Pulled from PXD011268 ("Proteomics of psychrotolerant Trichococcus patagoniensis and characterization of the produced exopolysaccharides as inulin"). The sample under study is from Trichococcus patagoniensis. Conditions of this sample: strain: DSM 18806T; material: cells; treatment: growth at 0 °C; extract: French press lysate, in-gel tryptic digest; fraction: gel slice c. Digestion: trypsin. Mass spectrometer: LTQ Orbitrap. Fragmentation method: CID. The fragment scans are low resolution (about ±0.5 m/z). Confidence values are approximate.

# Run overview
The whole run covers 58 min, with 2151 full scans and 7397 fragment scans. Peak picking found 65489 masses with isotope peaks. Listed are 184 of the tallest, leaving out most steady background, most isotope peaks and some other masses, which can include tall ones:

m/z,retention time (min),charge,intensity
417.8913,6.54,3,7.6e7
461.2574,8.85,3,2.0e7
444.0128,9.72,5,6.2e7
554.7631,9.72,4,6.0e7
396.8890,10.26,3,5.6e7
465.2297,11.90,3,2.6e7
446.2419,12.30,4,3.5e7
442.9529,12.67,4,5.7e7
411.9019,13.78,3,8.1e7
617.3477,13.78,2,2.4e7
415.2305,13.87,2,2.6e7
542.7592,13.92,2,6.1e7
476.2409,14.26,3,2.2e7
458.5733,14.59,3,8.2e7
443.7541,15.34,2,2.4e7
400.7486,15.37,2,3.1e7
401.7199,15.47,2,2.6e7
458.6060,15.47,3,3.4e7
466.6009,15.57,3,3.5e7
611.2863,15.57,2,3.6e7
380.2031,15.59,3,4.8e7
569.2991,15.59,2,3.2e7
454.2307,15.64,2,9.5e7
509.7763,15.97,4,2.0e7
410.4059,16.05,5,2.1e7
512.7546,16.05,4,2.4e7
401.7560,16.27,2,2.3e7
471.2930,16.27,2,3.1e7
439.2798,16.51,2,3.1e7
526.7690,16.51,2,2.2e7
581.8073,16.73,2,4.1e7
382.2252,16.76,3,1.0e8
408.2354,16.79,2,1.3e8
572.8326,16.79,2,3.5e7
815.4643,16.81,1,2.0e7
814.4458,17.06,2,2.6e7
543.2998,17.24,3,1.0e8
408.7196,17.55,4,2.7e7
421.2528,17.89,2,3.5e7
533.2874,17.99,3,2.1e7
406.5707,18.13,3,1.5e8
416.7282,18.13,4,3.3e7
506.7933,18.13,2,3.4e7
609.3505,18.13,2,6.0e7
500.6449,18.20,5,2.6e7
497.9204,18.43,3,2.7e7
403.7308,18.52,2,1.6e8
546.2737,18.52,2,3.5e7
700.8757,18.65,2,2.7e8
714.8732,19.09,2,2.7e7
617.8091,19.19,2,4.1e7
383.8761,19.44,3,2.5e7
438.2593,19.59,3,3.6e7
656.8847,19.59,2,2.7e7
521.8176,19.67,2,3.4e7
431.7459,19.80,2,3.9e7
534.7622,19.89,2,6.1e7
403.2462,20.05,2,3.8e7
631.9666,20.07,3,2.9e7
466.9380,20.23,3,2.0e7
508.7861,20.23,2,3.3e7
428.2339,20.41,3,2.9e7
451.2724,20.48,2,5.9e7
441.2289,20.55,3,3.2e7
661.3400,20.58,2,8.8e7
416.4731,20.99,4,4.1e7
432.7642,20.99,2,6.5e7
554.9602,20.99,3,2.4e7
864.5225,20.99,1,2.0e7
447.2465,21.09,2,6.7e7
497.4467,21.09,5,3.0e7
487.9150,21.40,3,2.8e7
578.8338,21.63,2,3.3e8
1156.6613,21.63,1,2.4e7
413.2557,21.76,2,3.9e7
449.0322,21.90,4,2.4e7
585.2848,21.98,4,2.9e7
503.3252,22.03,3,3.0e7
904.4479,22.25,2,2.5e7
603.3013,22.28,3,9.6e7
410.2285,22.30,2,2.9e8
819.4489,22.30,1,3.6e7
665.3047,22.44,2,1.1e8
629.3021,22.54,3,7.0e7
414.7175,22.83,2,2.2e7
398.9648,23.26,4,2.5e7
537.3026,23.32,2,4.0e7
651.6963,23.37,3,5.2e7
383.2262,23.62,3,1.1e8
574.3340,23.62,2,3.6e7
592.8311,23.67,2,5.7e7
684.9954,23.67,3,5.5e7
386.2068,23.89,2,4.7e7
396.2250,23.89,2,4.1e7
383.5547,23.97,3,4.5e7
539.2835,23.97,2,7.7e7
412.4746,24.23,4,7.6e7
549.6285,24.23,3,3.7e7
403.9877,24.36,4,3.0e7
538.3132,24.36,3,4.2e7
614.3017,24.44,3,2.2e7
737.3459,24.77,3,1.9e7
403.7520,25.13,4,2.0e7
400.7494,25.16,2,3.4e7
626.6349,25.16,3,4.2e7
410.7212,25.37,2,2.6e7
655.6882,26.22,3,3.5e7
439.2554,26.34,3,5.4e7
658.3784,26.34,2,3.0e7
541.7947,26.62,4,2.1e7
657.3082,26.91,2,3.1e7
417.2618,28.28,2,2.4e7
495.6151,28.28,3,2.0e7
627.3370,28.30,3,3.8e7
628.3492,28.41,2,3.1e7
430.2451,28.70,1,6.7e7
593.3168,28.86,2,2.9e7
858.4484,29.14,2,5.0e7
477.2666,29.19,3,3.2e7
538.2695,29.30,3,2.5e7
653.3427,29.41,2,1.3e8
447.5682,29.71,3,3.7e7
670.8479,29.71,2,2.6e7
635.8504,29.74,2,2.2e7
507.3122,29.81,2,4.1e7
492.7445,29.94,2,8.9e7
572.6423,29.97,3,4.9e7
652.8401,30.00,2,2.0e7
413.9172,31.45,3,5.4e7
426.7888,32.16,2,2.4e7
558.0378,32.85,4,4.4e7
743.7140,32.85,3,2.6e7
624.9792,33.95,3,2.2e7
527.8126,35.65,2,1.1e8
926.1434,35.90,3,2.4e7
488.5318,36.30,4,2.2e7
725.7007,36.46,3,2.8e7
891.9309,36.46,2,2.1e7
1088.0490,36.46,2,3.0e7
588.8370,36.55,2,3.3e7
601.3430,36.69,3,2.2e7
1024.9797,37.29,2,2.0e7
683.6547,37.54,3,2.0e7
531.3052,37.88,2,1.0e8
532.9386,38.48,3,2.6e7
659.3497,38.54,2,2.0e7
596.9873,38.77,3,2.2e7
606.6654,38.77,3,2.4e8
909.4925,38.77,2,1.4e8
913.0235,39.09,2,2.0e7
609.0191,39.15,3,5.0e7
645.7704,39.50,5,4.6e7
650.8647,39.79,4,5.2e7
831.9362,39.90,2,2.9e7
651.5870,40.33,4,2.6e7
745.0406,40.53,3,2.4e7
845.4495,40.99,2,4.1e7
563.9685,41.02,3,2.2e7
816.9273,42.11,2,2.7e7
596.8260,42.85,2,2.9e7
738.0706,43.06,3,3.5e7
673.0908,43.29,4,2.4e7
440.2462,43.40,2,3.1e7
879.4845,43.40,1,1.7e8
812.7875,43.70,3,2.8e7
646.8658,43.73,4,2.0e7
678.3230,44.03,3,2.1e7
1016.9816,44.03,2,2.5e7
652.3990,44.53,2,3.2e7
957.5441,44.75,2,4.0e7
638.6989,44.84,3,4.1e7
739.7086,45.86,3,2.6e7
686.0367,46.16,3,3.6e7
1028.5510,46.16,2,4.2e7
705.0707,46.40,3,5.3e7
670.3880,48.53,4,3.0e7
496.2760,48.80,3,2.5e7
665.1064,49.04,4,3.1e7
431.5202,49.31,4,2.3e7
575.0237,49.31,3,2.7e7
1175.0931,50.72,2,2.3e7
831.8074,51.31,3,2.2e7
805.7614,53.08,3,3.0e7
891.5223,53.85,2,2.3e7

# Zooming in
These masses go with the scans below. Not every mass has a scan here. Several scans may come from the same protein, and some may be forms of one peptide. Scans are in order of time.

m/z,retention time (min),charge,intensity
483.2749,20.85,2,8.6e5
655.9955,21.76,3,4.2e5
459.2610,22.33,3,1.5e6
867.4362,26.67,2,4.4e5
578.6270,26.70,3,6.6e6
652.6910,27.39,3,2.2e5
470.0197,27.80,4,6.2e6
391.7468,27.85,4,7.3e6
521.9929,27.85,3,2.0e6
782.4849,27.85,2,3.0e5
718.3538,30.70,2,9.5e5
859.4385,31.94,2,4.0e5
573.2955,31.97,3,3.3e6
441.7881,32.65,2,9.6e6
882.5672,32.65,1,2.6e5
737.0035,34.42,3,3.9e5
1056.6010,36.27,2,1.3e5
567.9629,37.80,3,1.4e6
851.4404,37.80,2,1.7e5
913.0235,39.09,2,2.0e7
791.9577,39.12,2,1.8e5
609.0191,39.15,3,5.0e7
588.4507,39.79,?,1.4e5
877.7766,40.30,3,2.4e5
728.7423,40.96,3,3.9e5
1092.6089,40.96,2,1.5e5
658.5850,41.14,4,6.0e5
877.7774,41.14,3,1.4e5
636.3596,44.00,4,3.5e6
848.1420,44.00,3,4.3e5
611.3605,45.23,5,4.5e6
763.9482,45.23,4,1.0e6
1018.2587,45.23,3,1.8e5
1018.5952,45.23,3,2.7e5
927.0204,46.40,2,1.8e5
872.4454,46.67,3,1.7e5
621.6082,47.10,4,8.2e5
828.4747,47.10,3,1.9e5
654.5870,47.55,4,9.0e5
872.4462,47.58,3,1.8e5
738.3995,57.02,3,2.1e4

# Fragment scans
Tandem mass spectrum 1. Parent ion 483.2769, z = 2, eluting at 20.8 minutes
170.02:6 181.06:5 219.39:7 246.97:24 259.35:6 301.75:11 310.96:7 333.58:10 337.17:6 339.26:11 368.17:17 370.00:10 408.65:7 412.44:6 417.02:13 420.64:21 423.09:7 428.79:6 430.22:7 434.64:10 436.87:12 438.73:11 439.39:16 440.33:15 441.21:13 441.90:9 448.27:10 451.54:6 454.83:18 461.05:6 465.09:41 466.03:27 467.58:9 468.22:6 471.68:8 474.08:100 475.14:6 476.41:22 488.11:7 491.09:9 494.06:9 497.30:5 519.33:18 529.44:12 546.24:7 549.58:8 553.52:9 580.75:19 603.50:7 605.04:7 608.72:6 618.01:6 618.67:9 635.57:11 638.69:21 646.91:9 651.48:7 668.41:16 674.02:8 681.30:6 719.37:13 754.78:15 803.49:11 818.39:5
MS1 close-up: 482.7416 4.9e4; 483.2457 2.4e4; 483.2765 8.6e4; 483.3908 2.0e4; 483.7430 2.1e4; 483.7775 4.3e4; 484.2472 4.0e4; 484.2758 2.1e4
Putative peptide: FVTVVSTGR
Confidence in the match: 0.99
Competing matches: none
Source protein: Protease-4 (C8U37_105132, A0A2T5IN38)
Identified fragments: {"precursor-H2O 2+": 474.08, "b_2": 246.97, "y_5": 519.33, "y_7": 719.37, "b_5": 546.24, "y_8": 818.39}

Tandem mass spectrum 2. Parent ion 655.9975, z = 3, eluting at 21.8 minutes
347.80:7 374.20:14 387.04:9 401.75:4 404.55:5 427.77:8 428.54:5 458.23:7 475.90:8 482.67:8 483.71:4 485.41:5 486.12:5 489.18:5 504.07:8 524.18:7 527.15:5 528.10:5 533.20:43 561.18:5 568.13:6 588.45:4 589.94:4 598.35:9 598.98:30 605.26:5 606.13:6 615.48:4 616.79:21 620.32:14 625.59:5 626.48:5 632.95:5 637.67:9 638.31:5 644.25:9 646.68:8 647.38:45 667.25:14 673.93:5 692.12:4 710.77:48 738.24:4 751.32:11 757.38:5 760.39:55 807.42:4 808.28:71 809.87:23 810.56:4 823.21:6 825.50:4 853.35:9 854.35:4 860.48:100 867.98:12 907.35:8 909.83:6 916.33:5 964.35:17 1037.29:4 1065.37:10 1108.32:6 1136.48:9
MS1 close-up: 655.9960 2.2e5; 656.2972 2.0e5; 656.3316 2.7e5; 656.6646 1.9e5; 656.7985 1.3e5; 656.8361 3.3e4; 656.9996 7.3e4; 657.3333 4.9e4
Putative peptide: FVTVVSTGRDM(ox)PEQEVR
Confidence in the match: 0.99
Competing matches: none
Source protein: Protease-4 (C8U37_105132, A0A2T5IN38)
Identified fragments: {"y_15 2+": 860.48, "y_13 2+": 760.39, "y_12 2+": 710.77, "y_14 2+": 809.87, "y_10 2+": 616.79, "y_11 2+": 667.25, "y_13-H2O 2+": 751.32, "y_6": 757.38, "y_9 2+": 588.45}

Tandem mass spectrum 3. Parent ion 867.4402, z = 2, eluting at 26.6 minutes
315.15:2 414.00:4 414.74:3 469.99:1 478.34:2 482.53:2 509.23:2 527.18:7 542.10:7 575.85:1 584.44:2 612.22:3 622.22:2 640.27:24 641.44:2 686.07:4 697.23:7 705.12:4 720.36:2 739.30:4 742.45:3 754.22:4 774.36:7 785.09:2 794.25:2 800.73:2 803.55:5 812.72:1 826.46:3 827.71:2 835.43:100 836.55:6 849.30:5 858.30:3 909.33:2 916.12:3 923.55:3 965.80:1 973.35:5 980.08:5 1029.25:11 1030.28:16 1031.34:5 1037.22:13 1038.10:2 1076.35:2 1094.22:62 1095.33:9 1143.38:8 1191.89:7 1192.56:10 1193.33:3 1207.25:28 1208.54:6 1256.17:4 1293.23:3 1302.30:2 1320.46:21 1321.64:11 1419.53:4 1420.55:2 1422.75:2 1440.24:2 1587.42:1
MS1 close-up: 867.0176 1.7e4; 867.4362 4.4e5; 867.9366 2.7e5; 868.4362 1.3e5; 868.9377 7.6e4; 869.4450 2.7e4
Putative peptide: ADKVLIGGGM(ox)AYTFM(ox)K
Confidence in the match: 0.99
Competing matches: none
Source protein: Phosphoglycerate kinase (pgk, A0A2T5IN96)
Identified fragments: {"y_10": 1094.22, "y_11": 1207.25, "b_6": 640.27, "y_12": 1320.46, "y_9": 1037.22, "b_11": 1029.25, "y_12 13C": 1321.64, "b_12": 1192.56, "y_10 13C": 1095.33, "y_4": 542.10, "y_14 2+": 774.36, "b_7": 697.23, "b_5": 527.18, "y_5": 705.12, "b_4": 414.00, "b_8": 754.22, "y_13": 1419.53, "a_6": 612.22, "precursor-H2O 2+": 858.30, "b_6 13C": 641.44, "b_9-NH3": 794.25, "b_6-H2O": 622.22, "y_13 13C": 1420.55, "y_9 13C": 1038.10}

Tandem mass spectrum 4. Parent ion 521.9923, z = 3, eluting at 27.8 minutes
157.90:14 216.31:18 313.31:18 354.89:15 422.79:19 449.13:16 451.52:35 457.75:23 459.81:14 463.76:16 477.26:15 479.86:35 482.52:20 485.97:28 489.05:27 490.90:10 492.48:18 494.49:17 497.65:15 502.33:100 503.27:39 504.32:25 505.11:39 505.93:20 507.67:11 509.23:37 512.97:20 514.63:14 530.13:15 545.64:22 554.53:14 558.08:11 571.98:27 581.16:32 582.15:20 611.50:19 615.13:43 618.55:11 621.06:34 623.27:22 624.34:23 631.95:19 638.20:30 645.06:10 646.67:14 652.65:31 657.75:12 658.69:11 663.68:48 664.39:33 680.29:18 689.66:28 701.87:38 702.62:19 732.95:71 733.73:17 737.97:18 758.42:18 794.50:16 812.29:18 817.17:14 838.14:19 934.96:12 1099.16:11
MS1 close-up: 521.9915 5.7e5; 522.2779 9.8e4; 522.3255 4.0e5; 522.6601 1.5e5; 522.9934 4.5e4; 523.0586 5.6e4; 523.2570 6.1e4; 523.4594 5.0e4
Putative peptide: VSDKIGVIKHLLNK
Confidence in the match: 0.98
Competing matches: none
Source protein: Phosphoglycerate kinase (pgk, A0A2T5IN96)
Identified fragments: {"y_13 2+": 732.95, "b_12 2+": 652.65, "y_12 2+": 689.66, "y_5": 624.34, "y_11 2+": 631.95, "b_8": 812.29, "b_8-H2O": 794.50}

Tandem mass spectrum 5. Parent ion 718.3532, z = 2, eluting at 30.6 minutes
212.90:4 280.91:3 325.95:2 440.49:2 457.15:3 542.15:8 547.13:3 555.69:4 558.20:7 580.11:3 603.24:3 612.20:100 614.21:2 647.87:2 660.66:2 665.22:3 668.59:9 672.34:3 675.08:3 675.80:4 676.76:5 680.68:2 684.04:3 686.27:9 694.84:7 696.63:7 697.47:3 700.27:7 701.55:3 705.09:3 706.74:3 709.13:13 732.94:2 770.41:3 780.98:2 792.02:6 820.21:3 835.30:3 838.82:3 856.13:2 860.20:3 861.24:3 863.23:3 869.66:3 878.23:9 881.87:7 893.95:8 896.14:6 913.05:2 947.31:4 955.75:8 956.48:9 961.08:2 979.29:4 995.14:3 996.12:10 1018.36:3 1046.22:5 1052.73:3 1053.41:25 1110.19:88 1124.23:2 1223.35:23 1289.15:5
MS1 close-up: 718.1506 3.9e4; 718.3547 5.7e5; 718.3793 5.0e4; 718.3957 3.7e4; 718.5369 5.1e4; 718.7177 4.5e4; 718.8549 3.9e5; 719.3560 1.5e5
Putative peptide: VLIGGGM(ox)AYTFM(diox)K
Confidence in the match: 0.85
Competing matches: none
Source protein: Phosphoglycerate kinase (pgk, A0A2T5IN96)
Identified fragments: {"y_11 2+": 612.20, "y_10": 1110.19, "y_9": 1053.41, "y_11": 1223.35, "precursor-H2O 2+": 709.13, "y_8": 996.12, "b_9": 878.23, "y_12 2+": 668.59, "y_4": 558.20, "y_6": 792.02, "y_10 2+": 555.69, "b_2": 212.90, "b_10": 979.29, "y_3": 457.15, "b_9-H2O": 860.20, "b_3": 325.95}

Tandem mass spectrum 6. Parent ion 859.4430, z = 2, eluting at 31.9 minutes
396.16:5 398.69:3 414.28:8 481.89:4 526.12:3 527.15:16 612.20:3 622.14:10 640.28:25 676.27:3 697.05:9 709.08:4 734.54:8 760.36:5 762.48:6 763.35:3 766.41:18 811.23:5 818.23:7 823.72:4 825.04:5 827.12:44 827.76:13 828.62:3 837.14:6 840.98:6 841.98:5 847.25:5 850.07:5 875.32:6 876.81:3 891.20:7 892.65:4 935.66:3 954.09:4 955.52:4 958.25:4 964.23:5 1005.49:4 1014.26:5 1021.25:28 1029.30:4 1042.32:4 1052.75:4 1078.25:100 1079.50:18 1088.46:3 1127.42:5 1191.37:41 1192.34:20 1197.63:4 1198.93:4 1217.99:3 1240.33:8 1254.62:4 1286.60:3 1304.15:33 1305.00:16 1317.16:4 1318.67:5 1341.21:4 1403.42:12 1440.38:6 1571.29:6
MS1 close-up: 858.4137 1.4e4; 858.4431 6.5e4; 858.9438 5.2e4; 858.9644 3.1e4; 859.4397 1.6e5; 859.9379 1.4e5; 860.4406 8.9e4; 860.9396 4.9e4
Against scan 3, the neutral mass is about 15.99 Da lighter. Recurring here: scan 3's b_5, b_6, b_7 and b_11. Moved by the same mass: scan 3's y_4 to 526.12, y_9 to 1021.25, y_10 to 1078.25, y_11 to 1191.37, y_12 to 1304.15.
Putative peptide: ADKVLIGGGM(ox)AYTFMK
Confidence in the match: 0.99
Competing matches: none
Source protein: Phosphoglycerate kinase (pgk, A0A2T5IN96)
Identified fragments: {"y_10": 1078.25, "y_11": 1191.37, "y_12": 1304.15, "y_9": 1021.25, "b_6": 640.28, "y_14 2+": 766.41, "b_5": 527.15, "y_12 13C": 1305.00, "y_13": 1403.42, "b_6-H2O": 622.14, "b_7": 697.05, "b_14": 1440.38, "y_6": 760.36, "y_8": 964.23, "b_4-H2O": 396.16, "b_9": 811.23, "y_15 2+": 823.72, "b_11": 1029.30, "b_10": 958.25, "y_4": 526.12, "a_6": 612.20}

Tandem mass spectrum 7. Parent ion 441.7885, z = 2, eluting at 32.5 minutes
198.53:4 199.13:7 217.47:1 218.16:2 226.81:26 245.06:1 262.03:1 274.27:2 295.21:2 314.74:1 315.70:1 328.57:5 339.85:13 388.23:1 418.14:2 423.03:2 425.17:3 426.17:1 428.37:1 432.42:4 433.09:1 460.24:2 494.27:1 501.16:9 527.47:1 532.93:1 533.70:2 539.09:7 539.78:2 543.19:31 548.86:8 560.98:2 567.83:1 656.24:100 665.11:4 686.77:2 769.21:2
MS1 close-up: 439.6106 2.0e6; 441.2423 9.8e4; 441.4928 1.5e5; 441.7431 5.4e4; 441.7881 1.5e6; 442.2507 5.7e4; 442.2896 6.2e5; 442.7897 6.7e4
Putative peptide: LILPIDAK
Confidence in the match: 0.98
Competing matches: none
Source protein: Phosphoglycerate kinase (pgk, A0A2T5IN96)
Identified fragments: {"y_6": 656.24, "y_5": 543.19, "b_2": 226.81, "b_3": 339.85, "a_2": 199.13, "y_6 2+": 328.57, "b_6": 665.11, "y_7": 769.21}

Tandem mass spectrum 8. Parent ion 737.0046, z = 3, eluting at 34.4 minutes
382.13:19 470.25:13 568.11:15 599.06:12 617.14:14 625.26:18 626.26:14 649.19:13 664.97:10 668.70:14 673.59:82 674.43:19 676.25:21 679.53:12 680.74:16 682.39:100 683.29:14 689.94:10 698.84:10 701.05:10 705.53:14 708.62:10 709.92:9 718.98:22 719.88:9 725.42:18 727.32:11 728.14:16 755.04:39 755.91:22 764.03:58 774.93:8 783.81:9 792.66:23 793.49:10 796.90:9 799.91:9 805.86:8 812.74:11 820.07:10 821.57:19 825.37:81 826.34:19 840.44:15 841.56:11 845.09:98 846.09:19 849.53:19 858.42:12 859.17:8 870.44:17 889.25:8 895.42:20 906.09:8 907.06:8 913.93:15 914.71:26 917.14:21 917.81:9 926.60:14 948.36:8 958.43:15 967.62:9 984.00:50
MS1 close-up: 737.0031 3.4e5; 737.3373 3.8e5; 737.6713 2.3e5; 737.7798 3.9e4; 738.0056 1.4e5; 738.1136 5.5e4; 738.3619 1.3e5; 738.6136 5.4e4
Putative peptide: NQNLEEKFM(ox)TLYGGGEPHE
Confidence in the match: 0.99
Competing matches: none
Source protein: ABC-2 type transport system ATP-binding protein (C8U37_111100, A0A2T5IJL6)
Identified fragments: {"y_7": 682.39, "y_8": 845.09, "b_12 2+": 764.03, "y_17 2+": 984.00, "b_16 2+": 914.71, "b_14 2+": 821.57, "y_3": 382.13, "y_8 13C": 846.09, "y_6": 625.26, "y_15 2+": 870.44, "b_6": 728.14, "y_9": 958.43, "y_5": 568.11, "y_7 13C": 683.29, "b_4": 470.25, "y_14 2+": 805.86}

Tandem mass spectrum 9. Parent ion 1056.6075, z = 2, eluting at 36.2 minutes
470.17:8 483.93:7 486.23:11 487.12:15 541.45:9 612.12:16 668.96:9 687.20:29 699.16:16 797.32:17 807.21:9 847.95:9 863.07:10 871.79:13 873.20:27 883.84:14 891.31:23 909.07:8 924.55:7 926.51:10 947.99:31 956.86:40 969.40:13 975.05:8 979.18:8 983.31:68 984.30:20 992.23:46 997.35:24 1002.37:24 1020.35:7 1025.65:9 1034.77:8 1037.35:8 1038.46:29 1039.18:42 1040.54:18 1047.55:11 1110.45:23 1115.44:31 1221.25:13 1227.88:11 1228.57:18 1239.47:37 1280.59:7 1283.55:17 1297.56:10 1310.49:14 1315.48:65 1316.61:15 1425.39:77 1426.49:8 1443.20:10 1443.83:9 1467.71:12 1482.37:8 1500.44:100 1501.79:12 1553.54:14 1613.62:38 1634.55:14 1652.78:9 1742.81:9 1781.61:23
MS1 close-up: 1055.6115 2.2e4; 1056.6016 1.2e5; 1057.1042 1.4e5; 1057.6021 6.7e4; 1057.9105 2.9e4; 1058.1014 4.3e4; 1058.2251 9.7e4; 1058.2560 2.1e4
Putative peptide: AQGLEIGKSLLEADKVELAK
Confidence in the match: 0.99
Competing matches: none
Source protein: Phosphoglycerate kinase (pgk, A0A2T5IN96)
Identified fragments: {"y_14": 1500.44, "b_14": 1425.39, "b_19 2+": 983.31, "y_12": 1315.48, "y_18 2+": 956.86, "y_15": 1613.62, "b_12": 1239.47, "y_10": 1115.44, "b_18 2+ or y_18-H2O 2+": 947.99, "y_6": 687.20, "y_8": 873.20, "b_10": 997.35, "y_9": 1002.37, "b_17": 1781.61, "b_11": 1110.45, "b_17 2+": 891.31, "y_11": 1228.57, "b_8": 797.32, "b_6": 612.12, "y_12 13C": 1316.61, "b_15": 1553.54, "b_13": 1310.49, "y_16 2+": 871.79, "a_10": 969.40, "precursor-H2O 2+": 1047.55, "y_12-H2O": 1297.56, "y_13": 1443.83, "y_15 2+": 807.21, "b_7": 668.96, "b_16": 1652.78, "y_16": 1742.81, "b_14 13C": 1426.49, "b_10-H2O": 979.18}

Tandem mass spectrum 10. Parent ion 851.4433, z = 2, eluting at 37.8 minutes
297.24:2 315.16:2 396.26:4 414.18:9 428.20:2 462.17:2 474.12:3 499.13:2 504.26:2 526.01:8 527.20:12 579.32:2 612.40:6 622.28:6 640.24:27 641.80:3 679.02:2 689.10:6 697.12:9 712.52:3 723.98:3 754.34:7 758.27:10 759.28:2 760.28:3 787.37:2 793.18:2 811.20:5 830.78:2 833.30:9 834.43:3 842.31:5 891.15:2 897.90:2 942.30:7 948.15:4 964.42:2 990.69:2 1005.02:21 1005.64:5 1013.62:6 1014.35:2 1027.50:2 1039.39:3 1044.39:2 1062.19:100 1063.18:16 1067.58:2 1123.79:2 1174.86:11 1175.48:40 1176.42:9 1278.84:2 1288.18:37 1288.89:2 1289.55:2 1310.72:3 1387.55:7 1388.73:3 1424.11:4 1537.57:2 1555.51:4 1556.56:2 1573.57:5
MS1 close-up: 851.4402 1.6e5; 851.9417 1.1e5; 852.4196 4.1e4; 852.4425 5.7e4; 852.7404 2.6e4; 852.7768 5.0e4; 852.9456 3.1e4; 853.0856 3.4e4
Against scan 6, this peptide measures about 16.00 Da lighter. Recurring here: scan 6's b_5, b_6, b_7, b_9, y_4 and y_6. Moved by the same mass: that scan's b_10 to 942.30, y_8 to 948.15, y_9 to 1005.02, y_10 to 1062.19, y_11 to 1175.48.
Putative peptide: ADKVLIGGGMAYTFMK
Confidence in the match: 0.99
Competing matches: none
Source protein: Phosphoglycerate kinase (pgk, A0A2T5IN96)
Identified fragments: {"y_10": 1062.19, "y_11": 1175.48, "y_12": 1288.18, "b_6": 640.24, "y_9": 1005.02, "y_10 13C": 1063.18, "b_5": 527.20, "y_14 2+": 758.27, "b_4": 414.18, "b_7": 697.12, "y_4": 526.01, "b_10": 942.30, "b_8": 754.34, "y_13": 1387.55, "a_6": 612.40, "b_6-H2O": 622.28, "y_5": 689.10, "precursor-H2O 2+": 842.31, "b_9": 811.20, "y_8": 948.15, "b_15": 1555.51, "y_13 13C": 1388.73, "y_6": 760.28, "b_3": 315.16, "y_7": 891.15, "y_10-H2O": 1044.39, "b_15 13C": 1556.56, "b_15-H2O": 1537.57}

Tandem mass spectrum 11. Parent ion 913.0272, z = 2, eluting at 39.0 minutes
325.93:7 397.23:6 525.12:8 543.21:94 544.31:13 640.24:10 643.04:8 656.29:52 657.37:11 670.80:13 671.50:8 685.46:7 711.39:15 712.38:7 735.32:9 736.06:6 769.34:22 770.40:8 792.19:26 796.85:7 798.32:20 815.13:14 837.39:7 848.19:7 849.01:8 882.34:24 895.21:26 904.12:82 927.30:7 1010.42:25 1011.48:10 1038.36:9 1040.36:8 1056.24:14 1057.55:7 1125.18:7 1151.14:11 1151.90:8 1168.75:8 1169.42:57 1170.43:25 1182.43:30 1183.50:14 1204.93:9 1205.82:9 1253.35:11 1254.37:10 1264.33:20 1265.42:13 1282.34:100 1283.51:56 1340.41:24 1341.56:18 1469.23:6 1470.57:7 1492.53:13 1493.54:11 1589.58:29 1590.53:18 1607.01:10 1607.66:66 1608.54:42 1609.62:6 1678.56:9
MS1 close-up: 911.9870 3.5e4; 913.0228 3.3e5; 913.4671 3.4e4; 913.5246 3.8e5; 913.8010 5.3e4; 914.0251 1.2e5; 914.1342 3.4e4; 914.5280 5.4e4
Against scan 7, the neutral mass is about 942.48 Da heavier. Recurring here: scan 7's y_5, y_6 and y_7. Moved by the same mass: that scan's b_2 to 1169.42 (b_11 here), b_3 to 1282.34 (b_12 here), b_6 to 1607.66 (b_15 here).
Putative peptide: ELLESAGDKLILPIDAK
Confidence in the match: 0.99
Competing matches: none
Source protein: Phosphoglycerate kinase (pgk, A0A2T5IN96)
Identified fragments: {"b_12": 1282.34, "y_5": 543.21, "precursor-H2O 2+": 904.12, "b_15": 1607.66, "b_11": 1169.42, "b_12 13C": 1283.51, "y_6": 656.29, "b_15 13C": 1608.54, "y_11": 1182.43, "b_15-H2O": 1589.58, "y_15 2+": 792.19, "b_11 13C": 1170.43, "y_9": 1010.42, "y_8": 882.34, "y_13": 1340.41, "y_7": 769.34, "b_15-H2O 13C": 1590.53, "y_13 13C": 1341.56, "y_11 13C": 1183.50, "b_10": 1056.24, "b_8": 815.13, "y_13 2+": 670.80, "y_5 13C": 544.31, "b_14": 1492.53, "y_6 13C": 657.37, "b_14 13C": 1493.54, "y_12": 1253.35, "y_12 13C": 1254.37, "y_9 13C": 1011.48, "y_14 2+": 735.32, "b_16": 1678.56, "b_10-H2O": 1038.36, "b_6": 643.04, "y_7 13C": 770.40, "y_5-H2O": 525.12, "y_16 2+": 848.19}

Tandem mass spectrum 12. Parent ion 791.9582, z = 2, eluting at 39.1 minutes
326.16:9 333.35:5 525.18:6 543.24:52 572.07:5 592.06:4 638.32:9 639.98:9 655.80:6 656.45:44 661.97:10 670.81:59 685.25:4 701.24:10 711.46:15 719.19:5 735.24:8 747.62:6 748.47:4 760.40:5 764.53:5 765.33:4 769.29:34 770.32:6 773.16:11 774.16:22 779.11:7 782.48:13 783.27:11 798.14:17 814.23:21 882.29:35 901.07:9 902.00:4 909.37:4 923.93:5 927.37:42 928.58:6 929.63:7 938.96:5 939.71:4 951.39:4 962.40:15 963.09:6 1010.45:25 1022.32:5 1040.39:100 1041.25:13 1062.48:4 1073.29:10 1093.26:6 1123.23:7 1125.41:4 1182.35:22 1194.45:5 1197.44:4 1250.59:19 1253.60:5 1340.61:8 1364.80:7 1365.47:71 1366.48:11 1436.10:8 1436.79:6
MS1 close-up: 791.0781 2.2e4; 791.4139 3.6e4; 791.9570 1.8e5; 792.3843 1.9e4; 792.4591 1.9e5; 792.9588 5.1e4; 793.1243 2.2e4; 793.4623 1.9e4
Relative to scan 11, the neutral mass is about 242.14 Da lighter. The two peak together, so the shorter may have broken off the longer in the ion source. Shared peaks include that scan's y_7, y_8, y_9, y_11, y_12, y_13, y_13 2+ and y_14 2+. Shifted by that mass: scan 11's b_10 to 814.23 (b_8 here), b_11 to 927.37 (b_9 here), b_12 to 1040.39 (b_10 here), b_14 to 1250.59 (b_12 here), b_15 to 1365.47 (b_13 here).
Putative peptide: LESAGDKLILPIDAK
Confidence in the match: 0.99
Competing matches: none
Source protein: Phosphoglycerate kinase (pgk, A0A2T5IN96)
Identified fragments: {"b_10": 1040.39, "b_13": 1365.47, "y_13 2+": 670.81, "y_5": 543.24, "y_6": 656.45, "b_9": 927.37, "y_8": 882.29, "y_7": 769.29, "y_9": 1010.45, "y_11": 1182.35, "b_8": 814.23, "b_12": 1250.59, "b_10 13C": 1041.25, "b_13 13C": 1366.48, "b_7": 701.24, "y_13-H2O 2+": 661.97, "y_6-H2O": 638.32, "y_13": 1340.61, "y_14 2+": 735.24, "y_7 13C": 770.32, "b_14": 1436.79, "y_5-H2O": 525.18, "y_12": 1253.60, "b_10-H2O": 1022.32, "b_9-H2O": 909.37, "y_10": 1125.41}

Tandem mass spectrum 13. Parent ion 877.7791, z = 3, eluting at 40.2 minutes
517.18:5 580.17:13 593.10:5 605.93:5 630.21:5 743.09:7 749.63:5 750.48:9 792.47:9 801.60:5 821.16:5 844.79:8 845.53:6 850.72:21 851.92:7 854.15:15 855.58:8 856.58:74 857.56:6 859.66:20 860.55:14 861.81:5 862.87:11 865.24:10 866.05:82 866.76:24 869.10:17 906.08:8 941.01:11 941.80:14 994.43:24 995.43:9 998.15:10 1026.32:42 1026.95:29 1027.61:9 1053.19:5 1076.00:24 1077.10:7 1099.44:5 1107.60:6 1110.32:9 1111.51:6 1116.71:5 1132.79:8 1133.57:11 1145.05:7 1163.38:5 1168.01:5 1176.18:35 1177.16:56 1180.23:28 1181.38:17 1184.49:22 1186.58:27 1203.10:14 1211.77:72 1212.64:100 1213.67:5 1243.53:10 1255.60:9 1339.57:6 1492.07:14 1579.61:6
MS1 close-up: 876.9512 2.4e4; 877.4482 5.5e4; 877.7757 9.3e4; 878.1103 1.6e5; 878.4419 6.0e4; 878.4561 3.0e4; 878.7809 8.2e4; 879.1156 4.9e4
Putative peptide: AHASNVGIAS(fo)NLESAAGFLM(ox)EKEIK
Confidence in the match: 0.65
Competing matches: AHASNVGIASNLES(fo)AAGFLM(ox)EKEIK 0.15
Too few site-determining ions to place the modification firmly.
Source protein: Phosphoglycerate kinase (pgk, A0A2T5IN96)
Identified fragments, taking the likeliest candidate: {"y_23 2+": 1211.77, "y_19 2+": 1026.32, "y_22 2+": 1176.18, "b_23 2+": 1186.58, "y_20 2+": 1076.00, "y_17 2+": 941.80, "y_23-H2O 2+": 1203.10, "b_6": 580.17, "y_21 2+": 1133.57, "b_24 2+": 1243.53, "y_18 2+": 998.15, "b_8": 750.48, "y_16 2+": 906.08, "y_12": 1339.57}

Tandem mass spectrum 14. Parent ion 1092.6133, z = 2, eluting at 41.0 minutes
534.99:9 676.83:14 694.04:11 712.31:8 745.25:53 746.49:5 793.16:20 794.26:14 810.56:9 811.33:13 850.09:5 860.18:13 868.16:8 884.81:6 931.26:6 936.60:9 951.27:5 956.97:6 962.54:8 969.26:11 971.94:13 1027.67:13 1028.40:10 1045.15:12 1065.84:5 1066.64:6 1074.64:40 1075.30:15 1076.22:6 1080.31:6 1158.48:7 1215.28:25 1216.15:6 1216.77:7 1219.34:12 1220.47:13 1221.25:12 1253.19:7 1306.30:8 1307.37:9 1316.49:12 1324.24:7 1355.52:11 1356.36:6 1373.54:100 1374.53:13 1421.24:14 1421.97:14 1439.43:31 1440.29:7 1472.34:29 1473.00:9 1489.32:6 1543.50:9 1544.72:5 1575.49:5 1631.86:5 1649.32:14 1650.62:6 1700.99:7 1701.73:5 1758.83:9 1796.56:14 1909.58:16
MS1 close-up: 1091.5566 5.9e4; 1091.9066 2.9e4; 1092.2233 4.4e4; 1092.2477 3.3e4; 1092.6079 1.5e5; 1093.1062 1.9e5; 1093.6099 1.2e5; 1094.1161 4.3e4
Putative peptide: QIALGGTAVGTGLNADPIFIQK
Confidence in the match: 0.99
Competing matches: none
Source protein: Fumarate hydratase class II (fumC, A0A2T5I976)
Identified fragments: {"y_13": 1373.54, "y_6": 745.25, "b_16": 1439.43, "y_14": 1472.34, "y_11": 1215.28, "b_9-H2O": 793.16, "b_20": 1909.58, "b_19": 1796.56, "y_20 2+": 971.94, "y_13 13C": 1374.53, "y_7": 860.18, "b_9": 811.33, "y_9": 1045.15, "y_12": 1316.49, "b_11": 969.26, "y_13-H2O": 1355.52, "b_8-H2O": 694.04, "y_21 2+ or y_9-NH3": 1028.40, "y_18": 1758.83, "b_15-NH3": 1307.37, "y_19 2+": 936.60, "y_4": 534.99, "y_15": 1543.50, "b_8": 712.31, "b_10": 868.16, "b_15-H2O": 1306.30, "y_10": 1158.48, "b_15": 1324.24, "b_14": 1253.19, "b_16 13C": 1440.29, "y_8": 931.26, "y_11 13C": 1216.15, "b_11-H2O": 951.27, "y_17": 1701.73, "b_10-H2O": 850.09}

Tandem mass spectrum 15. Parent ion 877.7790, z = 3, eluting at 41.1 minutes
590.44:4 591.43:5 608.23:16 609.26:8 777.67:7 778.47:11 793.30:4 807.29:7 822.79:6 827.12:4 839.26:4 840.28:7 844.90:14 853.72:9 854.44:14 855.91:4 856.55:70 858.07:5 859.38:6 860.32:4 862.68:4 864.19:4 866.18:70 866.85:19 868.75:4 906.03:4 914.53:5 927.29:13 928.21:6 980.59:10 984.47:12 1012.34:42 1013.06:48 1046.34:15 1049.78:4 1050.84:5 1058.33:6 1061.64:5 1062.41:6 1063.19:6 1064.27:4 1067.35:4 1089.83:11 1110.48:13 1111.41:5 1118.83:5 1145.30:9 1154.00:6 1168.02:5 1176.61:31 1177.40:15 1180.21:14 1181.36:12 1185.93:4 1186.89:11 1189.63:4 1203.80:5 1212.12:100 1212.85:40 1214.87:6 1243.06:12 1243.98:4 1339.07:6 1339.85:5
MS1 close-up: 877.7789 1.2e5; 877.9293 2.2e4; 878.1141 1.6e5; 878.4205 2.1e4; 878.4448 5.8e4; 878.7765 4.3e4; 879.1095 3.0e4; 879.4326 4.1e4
Putative peptide: AHAS(fo)NVGIASNLESAAGFLM(ox)EKEIK
Confidence in the match: 0.90
Competing matches: none
Source protein: Phosphoglycerate kinase (pgk, A0A2T5IN96)
Identified fragments: {"y_23 2+": 1212.12, "y_19 2+": 1012.34, "y_22 2+": 1176.61, "b_6": 608.23, "b_18-H2O 2+ or y_24 3+": 854.44, "y_17 2+": 927.29, "y_9": 1110.48, "b_24 2+": 1243.06, "b_20-H2O 2+ or y_18 2+": 984.47, "b_8": 778.47, "b_23 2+": 1186.89, "b_6 13C": 609.26, "y_9 13C": 1111.41, "y_6": 793.30}

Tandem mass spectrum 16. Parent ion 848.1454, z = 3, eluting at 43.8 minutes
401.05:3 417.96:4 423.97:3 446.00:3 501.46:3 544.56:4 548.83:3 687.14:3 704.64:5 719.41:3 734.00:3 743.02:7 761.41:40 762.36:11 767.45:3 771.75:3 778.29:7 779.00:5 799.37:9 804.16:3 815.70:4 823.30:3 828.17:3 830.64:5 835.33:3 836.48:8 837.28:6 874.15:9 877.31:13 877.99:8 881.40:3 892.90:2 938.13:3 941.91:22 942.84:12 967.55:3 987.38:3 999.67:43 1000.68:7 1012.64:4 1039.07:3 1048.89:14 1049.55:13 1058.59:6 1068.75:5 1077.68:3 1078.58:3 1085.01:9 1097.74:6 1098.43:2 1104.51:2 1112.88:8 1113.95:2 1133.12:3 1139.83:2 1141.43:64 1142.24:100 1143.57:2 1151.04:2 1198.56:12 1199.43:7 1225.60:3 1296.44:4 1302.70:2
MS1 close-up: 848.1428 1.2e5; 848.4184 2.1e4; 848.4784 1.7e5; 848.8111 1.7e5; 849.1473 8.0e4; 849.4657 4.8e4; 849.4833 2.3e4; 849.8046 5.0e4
Putative peptide: FIGGAVDEPVRPFVAILGGAKVSDK
Confidence in the match: 0.99
Competing matches: none
Source protein: Phosphoglycerate kinase (pgk, A0A2T5IN96)
Identified fragments: {"y_19 2+": 999.67, "y_8": 761.41, "y_18 2+": 941.91, "y_20 2+": 1048.89, "y_17 2+": 877.31, "b_24 2+ or y_24 2+": 1198.56, "y_8 13C": 762.36, "y_24 3+ or b_24 3+": 799.37, "y_9": 874.15, "y_21 2+": 1085.01, "b_22 2+": 1097.74, "y_11": 1058.59, "y_10": 987.38}

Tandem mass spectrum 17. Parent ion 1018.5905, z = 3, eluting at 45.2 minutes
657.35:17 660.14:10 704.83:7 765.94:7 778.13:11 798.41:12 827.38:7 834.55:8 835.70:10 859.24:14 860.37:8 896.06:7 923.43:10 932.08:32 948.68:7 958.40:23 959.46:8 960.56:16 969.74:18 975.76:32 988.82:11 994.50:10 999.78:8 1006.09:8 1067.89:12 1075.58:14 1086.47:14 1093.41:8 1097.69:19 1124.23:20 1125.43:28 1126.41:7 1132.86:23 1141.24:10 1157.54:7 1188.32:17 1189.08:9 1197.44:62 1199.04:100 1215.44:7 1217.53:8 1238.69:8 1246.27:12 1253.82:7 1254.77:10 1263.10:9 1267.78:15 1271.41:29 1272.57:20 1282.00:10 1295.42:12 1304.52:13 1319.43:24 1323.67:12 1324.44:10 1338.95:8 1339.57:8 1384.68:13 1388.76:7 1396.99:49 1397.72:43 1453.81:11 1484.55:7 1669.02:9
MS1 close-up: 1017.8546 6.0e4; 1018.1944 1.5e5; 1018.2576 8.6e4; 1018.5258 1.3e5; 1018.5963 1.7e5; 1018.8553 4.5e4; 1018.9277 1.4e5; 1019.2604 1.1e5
Putative peptide: FIGGAVDEPVRPFVAILGGAKVSDKIGVIK selected as M+1
Confidence in the match: 0.99
Competing matches: none
Source protein: Phosphoglycerate kinase (pgk, A0A2T5IN96)
Identified fragments: {"b_24 2+": 1199.04, "y_23 2+": 1197.44, "b_28 2+": 1397.72, "b_26 2+": 1319.43, "y_9": 958.40, "y_22 2+": 1132.86, "b_22 2+": 1097.69, "y_6": 657.35, "y_8": 859.24, "y_10": 1086.47, "y_14": 1384.68, "y_25 2+": 1304.52, "y_23 3+": 798.41, "b_29 2+": 1453.81, "b_15 2+": 778.13, "b_23 2+": 1141.24, "b_7": 660.14, "y_24 2+": 1254.77, "b_25 2+": 1263.10, "y_26 2+": 1339.57, "y_17 2+": 834.55, "y_9 13C": 959.46, "y_8 13C": 860.37, "y_11": 1157.54, "b_14": 1484.55}

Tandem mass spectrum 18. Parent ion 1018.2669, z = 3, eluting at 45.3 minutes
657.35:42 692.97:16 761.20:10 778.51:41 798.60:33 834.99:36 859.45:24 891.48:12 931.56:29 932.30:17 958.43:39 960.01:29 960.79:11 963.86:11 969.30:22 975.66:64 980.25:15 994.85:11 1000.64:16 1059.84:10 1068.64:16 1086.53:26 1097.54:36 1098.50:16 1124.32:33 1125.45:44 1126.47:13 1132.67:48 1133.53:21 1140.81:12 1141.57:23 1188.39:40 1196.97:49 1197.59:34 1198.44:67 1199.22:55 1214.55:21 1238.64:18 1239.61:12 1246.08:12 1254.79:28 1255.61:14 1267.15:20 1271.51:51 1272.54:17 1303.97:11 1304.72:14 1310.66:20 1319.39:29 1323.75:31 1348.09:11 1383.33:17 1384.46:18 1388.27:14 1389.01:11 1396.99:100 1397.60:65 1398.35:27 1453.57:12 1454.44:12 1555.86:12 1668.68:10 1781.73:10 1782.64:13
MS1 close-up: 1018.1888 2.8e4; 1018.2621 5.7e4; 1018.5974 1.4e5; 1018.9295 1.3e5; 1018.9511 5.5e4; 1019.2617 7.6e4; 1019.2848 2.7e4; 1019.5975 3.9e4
Against scan 16, this peptide measures about 510.36 Da heavier. The peaks in common include scan 16's b_22 2+. Shifted by that mass, divided by the ion's charge: that scan's y_8 to 1271.51 (y_13 here), y_17 2+ to 1132.67 (y_22 2+ here), y_18 2+ to 1196.97 (y_23 2+ here), y_19 2+ to 1254.79 (y_24 2+ here).
Putative peptide: FIGGAVDEPVRPFVAILGGAKVSDKIGVIK
Confidence in the match: 0.99
Competing matches: none
Source protein: Phosphoglycerate kinase (pgk, A0A2T5IN96)
Identified fragments: {"b_24 2+": 1198.44, "b_28 2+": 1397.60, "y_13": 1271.51, "y_23 2+": 1196.97, "y_22 2+": 1132.67, "y_6": 657.35, "b_15 2+": 778.51, "y_9": 958.43, "b_22 2+": 1097.54, "b_16 2+ or y_17 2+": 834.99, "y_23 3+": 798.60, "b_26 2+": 1319.39, "y_24 2+": 1254.79, "y_10": 1086.53, "y_8": 859.45, "b_11": 1141.57, "y_12": 1214.55, "b_12": 1238.64, "y_13 13C": 1272.54, "y_10-H2O": 1068.64, "y_25 2+": 1304.72, "b_17 13C": 1782.64, "b_12 13C": 1239.61, "b_17 2+": 891.48, "b_15": 1555.86, "y_29 2+ or b_29 2+": 1453.57, "b_27 2+": 1348.09, "b_23 3+ or a_8": 761.20, "b_16": 1668.68, "b_17": 1781.73}

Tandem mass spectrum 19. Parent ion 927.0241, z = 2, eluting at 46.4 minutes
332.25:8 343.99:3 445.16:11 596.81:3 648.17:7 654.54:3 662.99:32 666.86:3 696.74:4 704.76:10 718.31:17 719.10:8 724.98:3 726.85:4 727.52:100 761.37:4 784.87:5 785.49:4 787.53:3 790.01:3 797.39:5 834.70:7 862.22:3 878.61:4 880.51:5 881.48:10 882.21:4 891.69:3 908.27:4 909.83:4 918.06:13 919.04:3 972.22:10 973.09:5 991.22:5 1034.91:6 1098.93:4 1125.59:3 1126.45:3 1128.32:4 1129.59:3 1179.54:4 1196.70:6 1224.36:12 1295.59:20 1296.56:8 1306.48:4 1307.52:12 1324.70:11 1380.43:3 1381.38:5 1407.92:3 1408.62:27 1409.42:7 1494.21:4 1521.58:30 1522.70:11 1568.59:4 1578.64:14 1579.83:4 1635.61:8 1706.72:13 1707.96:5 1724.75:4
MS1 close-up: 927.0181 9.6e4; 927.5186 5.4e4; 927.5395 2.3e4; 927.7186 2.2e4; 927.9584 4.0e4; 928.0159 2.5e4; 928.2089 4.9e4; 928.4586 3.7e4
Putative peptide: GGAVDEPVRPFVAILGGAK
Confidence in the match: 0.99
Competing matches: none
Source protein: Phosphoglycerate kinase (pgk, A0A2T5IN96)
Identified fragments: {"y_14 2+": 727.52, "y_13 2+": 662.99, "b_15": 1521.58, "b_14": 1408.62, "b_13": 1295.59, "y_14-H2O 2+": 718.31, "b_16": 1578.64, "precursor-H2O 2+": 918.06, "b_18": 1706.72, "b_12": 1224.36, "y_13-NH3": 1307.52, "y_5": 445.16, "b_15 13C": 1522.70, "y_13": 1324.70, "y_10": 972.22, "b_9": 881.48, "b_14 2+": 704.76, "b_13 13C": 1296.56, "y_4": 332.25, "b_17": 1635.61, "y_15 2+": 784.87, "y_10 13C": 973.09, "b_16 13C": 1579.83, "y_15": 1568.59, "b_11": 1125.59}

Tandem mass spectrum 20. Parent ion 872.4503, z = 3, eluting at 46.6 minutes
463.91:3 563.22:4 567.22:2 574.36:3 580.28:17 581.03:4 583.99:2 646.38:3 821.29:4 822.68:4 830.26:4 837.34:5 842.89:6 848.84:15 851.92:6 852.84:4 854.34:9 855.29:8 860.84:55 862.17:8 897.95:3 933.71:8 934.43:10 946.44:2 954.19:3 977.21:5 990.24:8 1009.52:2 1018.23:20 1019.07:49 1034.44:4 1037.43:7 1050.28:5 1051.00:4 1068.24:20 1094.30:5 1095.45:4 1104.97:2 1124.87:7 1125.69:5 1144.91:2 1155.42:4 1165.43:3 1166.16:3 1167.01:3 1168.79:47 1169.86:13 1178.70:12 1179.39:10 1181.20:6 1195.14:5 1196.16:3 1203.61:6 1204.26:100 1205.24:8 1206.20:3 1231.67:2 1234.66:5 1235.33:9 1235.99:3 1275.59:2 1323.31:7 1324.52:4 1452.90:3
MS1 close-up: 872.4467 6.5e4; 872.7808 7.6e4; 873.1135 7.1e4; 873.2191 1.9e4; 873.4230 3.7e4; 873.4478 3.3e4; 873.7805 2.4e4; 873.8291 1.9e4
Compared with scan 15, this peptide measures about 15.99 Da lighter. Moved by the same mass, divided by the ion's charge: that scan's b_23 2+ to 1178.70, b_24 2+ to 1235.33, y_22 2+ to 1168.79, y_23 2+ to 1204.26.
Putative peptide: AHASNVGIAS(fo)NLESAAGFLMEKEIK
Confidence in the match: 0.60
Competing matches: AHASNVGIASNLES(fo)AAGFLMEKEIK 0.20
Too few site-determining ions to place the modification firmly.
Source protein: Phosphoglycerate kinase (pgk, A0A2T5IN96), if the peptide is right
Identified fragments, taking the likeliest candidate: {"y_23 2+": 1204.26, "y_22 2+": 1168.79, "y_20 2+": 1068.24, "y_19 2+": 1018.23, "b_6": 580.28, "y_24 3+": 848.84, "b_23 2+": 1178.70, "b_18-H2O 2+": 854.34, "b_24 2+": 1235.33, "y_8": 1037.43, "b_6-NH3": 563.22, "b_9": 821.29, "y_16 2+": 897.95, "y_5": 646.38, "y_10": 1165.43}

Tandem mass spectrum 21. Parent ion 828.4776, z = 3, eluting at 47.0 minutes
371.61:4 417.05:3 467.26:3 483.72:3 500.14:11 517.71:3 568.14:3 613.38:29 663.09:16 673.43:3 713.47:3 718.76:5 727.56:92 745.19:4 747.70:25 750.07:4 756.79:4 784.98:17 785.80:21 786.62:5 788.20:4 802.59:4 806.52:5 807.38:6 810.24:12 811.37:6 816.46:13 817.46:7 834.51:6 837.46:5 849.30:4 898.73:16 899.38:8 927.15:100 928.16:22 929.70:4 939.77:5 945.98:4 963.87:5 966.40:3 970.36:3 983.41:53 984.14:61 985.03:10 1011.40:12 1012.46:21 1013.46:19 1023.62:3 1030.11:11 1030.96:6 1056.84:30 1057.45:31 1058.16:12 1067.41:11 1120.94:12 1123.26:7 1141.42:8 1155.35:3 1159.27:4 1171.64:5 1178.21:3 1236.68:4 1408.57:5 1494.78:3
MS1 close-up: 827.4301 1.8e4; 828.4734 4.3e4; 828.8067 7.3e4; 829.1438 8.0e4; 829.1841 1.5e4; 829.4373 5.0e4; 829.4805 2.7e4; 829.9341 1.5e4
Relative to scan 19, the neutral mass is about 630.38 Da heavier. The peaks in common include scan 19's y_13 2+, y_14 2+ and y_15 2+.
Putative peptide: EIKFIGGAVDEPVRPFVAILGGAK
Confidence in the match: 0.99
Competing matches: none
Source protein: Phosphoglycerate kinase (pgk, A0A2T5IN96)
Identified fragments: {"y_19 2+": 927.15, "y_14 2+": 727.56, "y_20 2+": 983.41, "y_21 2+": 1057.45, "b_5-H2O": 613.38, "b_14-H2O 2+ or y_22 3+": 747.70, "b_10-H2O": 1012.46, "y_23 3+": 785.80, "y_15 2+": 784.98, "y_18 2+": 898.73, "y_13 2+": 663.09, "b_8": 816.46, "y_22 2+": 1120.94, "b_4-H2O": 500.14, "b_8 13C": 817.46, "y_16 2+": 834.51, "b_14-NH3": 1494.78}

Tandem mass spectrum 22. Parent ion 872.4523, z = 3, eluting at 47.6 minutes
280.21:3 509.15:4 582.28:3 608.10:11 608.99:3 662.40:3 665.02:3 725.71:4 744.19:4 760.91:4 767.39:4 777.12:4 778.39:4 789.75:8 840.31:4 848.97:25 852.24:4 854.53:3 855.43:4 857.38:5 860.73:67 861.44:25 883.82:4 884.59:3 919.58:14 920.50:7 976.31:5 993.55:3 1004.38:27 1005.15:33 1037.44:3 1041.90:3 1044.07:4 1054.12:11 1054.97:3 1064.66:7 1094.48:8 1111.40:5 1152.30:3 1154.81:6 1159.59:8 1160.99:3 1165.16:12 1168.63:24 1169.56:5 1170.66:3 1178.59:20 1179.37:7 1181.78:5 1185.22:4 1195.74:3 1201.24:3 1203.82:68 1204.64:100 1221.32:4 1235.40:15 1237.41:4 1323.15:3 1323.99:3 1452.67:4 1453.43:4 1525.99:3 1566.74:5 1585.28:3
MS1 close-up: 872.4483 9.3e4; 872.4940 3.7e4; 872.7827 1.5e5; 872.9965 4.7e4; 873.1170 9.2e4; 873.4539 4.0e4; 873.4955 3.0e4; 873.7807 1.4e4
Compared with scan 15, the neutral mass is about 15.98 Da lighter. Shared peaks include scan 15's b_6. Shifted by that mass, divided by the ion's charge: scan 15's b_23 2+ to 1178.59, b_24 2+ to 1235.40, y_6 to 777.12, y_9 to 1094.48, y_19 2+ to 1004.38.
Putative peptide: AHAS(fo)NVGIASNLESAAGFLMEKEIK
Confidence in the match: 0.90
Competing matches: none
Source protein: Phosphoglycerate kinase (pgk, A0A2T5IN96)
Identified fragments: {"y_23 2+": 1203.82, "y_19 2+": 1004.38, "b_9 or y_24 3+": 848.97, "y_22 2+": 1168.63, "b_23 2+": 1178.59, "b_24 2+": 1235.40, "y_17 2+ or b_19 2+": 919.58, "y_10": 1165.16, "b_6": 608.10, "y_20 2+": 1054.12, "y_9": 1094.48, "b_17 2+": 789.75, "y_13": 1452.67, "b_15 2+": 725.71, "b_5": 509.15, "y_6": 777.12, "y_15 2+": 840.31, "y_16 2+": 883.82, "y_8": 1037.44, "b_6 13C": 608.99, "y_12 2+": 662.40, "b_7": 665.02, "b_12 2+": 582.28}

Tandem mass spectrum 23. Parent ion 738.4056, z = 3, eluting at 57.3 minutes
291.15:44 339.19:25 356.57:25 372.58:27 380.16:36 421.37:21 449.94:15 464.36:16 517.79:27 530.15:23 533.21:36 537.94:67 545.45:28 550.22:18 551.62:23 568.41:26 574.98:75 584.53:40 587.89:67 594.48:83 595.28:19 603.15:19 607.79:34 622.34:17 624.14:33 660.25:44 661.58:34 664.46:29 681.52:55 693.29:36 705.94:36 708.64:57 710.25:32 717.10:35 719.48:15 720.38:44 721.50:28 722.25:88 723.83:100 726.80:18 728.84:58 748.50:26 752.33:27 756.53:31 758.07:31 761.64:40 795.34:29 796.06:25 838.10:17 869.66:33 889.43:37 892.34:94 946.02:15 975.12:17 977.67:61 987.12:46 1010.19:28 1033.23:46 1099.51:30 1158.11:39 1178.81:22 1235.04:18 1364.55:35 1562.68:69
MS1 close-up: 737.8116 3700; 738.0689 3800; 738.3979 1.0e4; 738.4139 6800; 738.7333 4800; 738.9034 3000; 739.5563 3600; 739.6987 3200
Putative peptide: no peptide assigned

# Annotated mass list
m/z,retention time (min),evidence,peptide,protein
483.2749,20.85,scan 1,FVTVVSTGR,Protease-4 (A0A2T5IN38)
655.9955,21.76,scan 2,FVTVVSTGRDM(ox)PEQEVR,Protease-4 (A0A2T5IN38)
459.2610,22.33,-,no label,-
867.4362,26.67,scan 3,ADKVLIGGGM(ox)AYTFM(ox)K,pgk
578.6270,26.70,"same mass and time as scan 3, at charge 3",ADKVLIGGGM(ox)AYTFM(ox)K,pgk
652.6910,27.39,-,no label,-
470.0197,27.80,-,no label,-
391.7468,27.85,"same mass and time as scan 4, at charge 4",VSDKIGVIKHLLNK,pgk
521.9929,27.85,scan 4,VSDKIGVIKHLLNK,pgk
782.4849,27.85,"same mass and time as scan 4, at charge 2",VSDKIGVIKHLLNK,pgk
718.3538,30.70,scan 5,VLIGGGM(ox)AYTFM(diox)K,pgk
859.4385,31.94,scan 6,ADKVLIGGGM(ox)AYTFMK,pgk
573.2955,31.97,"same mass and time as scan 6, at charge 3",ADKVLIGGGM(ox)AYTFMK,pgk
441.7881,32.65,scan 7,LILPIDAK,pgk
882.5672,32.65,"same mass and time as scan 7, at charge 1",LILPIDAK,pgk
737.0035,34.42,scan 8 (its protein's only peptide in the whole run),NQNLEEKFM(ox)TLYGGGEPHE,ABC-2 type transport system ATP-binding protein (A0A2T5IJL6) (rests on one peptide)
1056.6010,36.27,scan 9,AQGLEIGKSLLEADKVELAK,pgk
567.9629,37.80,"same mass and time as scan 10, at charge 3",ADKVLIGGGMAYTFMK,pgk
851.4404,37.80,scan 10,ADKVLIGGGMAYTFMK,pgk
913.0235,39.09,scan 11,ELLESAGDKLILPIDAK,pgk
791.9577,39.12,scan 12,LESAGDKLILPIDAK,pgk
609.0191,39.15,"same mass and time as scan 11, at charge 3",ELLESAGDKLILPIDAK,pgk
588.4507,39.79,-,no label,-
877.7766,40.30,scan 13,AHASNVGIAS(fo)NLESAAGFLM(ox)EKEIK (site uncertain),pgk
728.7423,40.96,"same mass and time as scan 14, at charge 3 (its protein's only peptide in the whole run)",QIALGGTAVGTGLNADPIFIQK,fumC (rests on one peptide)
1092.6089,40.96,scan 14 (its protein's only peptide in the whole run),QIALGGTAVGTGLNADPIFIQK,fumC (rests on one peptide)
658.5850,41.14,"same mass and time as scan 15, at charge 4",AHAS(fo)NVGIASNLESAAGFLM(ox)EKEIK,pgk
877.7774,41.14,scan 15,AHAS(fo)NVGIASNLESAAGFLM(ox)EKEIK,pgk
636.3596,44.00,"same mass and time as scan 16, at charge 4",FIGGAVDEPVRPFVAILGGAKVSDK,pgk
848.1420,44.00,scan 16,FIGGAVDEPVRPFVAILGGAKVSDK,pgk
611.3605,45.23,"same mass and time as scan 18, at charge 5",FIGGAVDEPVRPFVAILGGAKVSDKIGVIK,pgk
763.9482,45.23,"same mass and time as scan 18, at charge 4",FIGGAVDEPVRPFVAILGGAKVSDKIGVIK,pgk
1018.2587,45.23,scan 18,FIGGAVDEPVRPFVAILGGAKVSDKIGVIK,pgk
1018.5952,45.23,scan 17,FIGGAVDEPVRPFVAILGGAKVSDKIGVIK selected as M+1,pgk
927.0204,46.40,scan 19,GGAVDEPVRPFVAILGGAK,pgk
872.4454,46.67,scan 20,AHASNVGIAS(fo)NLESAAGFLMEKEIK (uncertain),"pgk, if the peptide is right"
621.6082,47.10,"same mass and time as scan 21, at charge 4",EIKFIGGAVDEPVRPFVAILGGAK,pgk
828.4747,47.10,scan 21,EIKFIGGAVDEPVRPFVAILGGAK,pgk
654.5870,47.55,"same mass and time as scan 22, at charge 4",AHAS(fo)NVGIASNLESAAGFLMEKEIK,pgk
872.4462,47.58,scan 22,AHAS(fo)NVGIASNLESAAGFLMEKEIK,pgk
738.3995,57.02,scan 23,no label,-

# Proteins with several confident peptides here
- Scans 1 and 2: 2 peptides of Protease-4 (C8U37_105132, A0A2T5IN38). These scans cover residues 230-246 of its 346 residues.
- Scans 3, 4, 5, 6, 7, 9, 10, 11, 12, 13, 15, 16, 17, 18, 19, 21 and 22: 12 peptides of Phosphoglycerate kinase (pgk, A0A2T5IN96). These scans cover residues 157-269 of its 396 residues. Scan 20 may belong here too.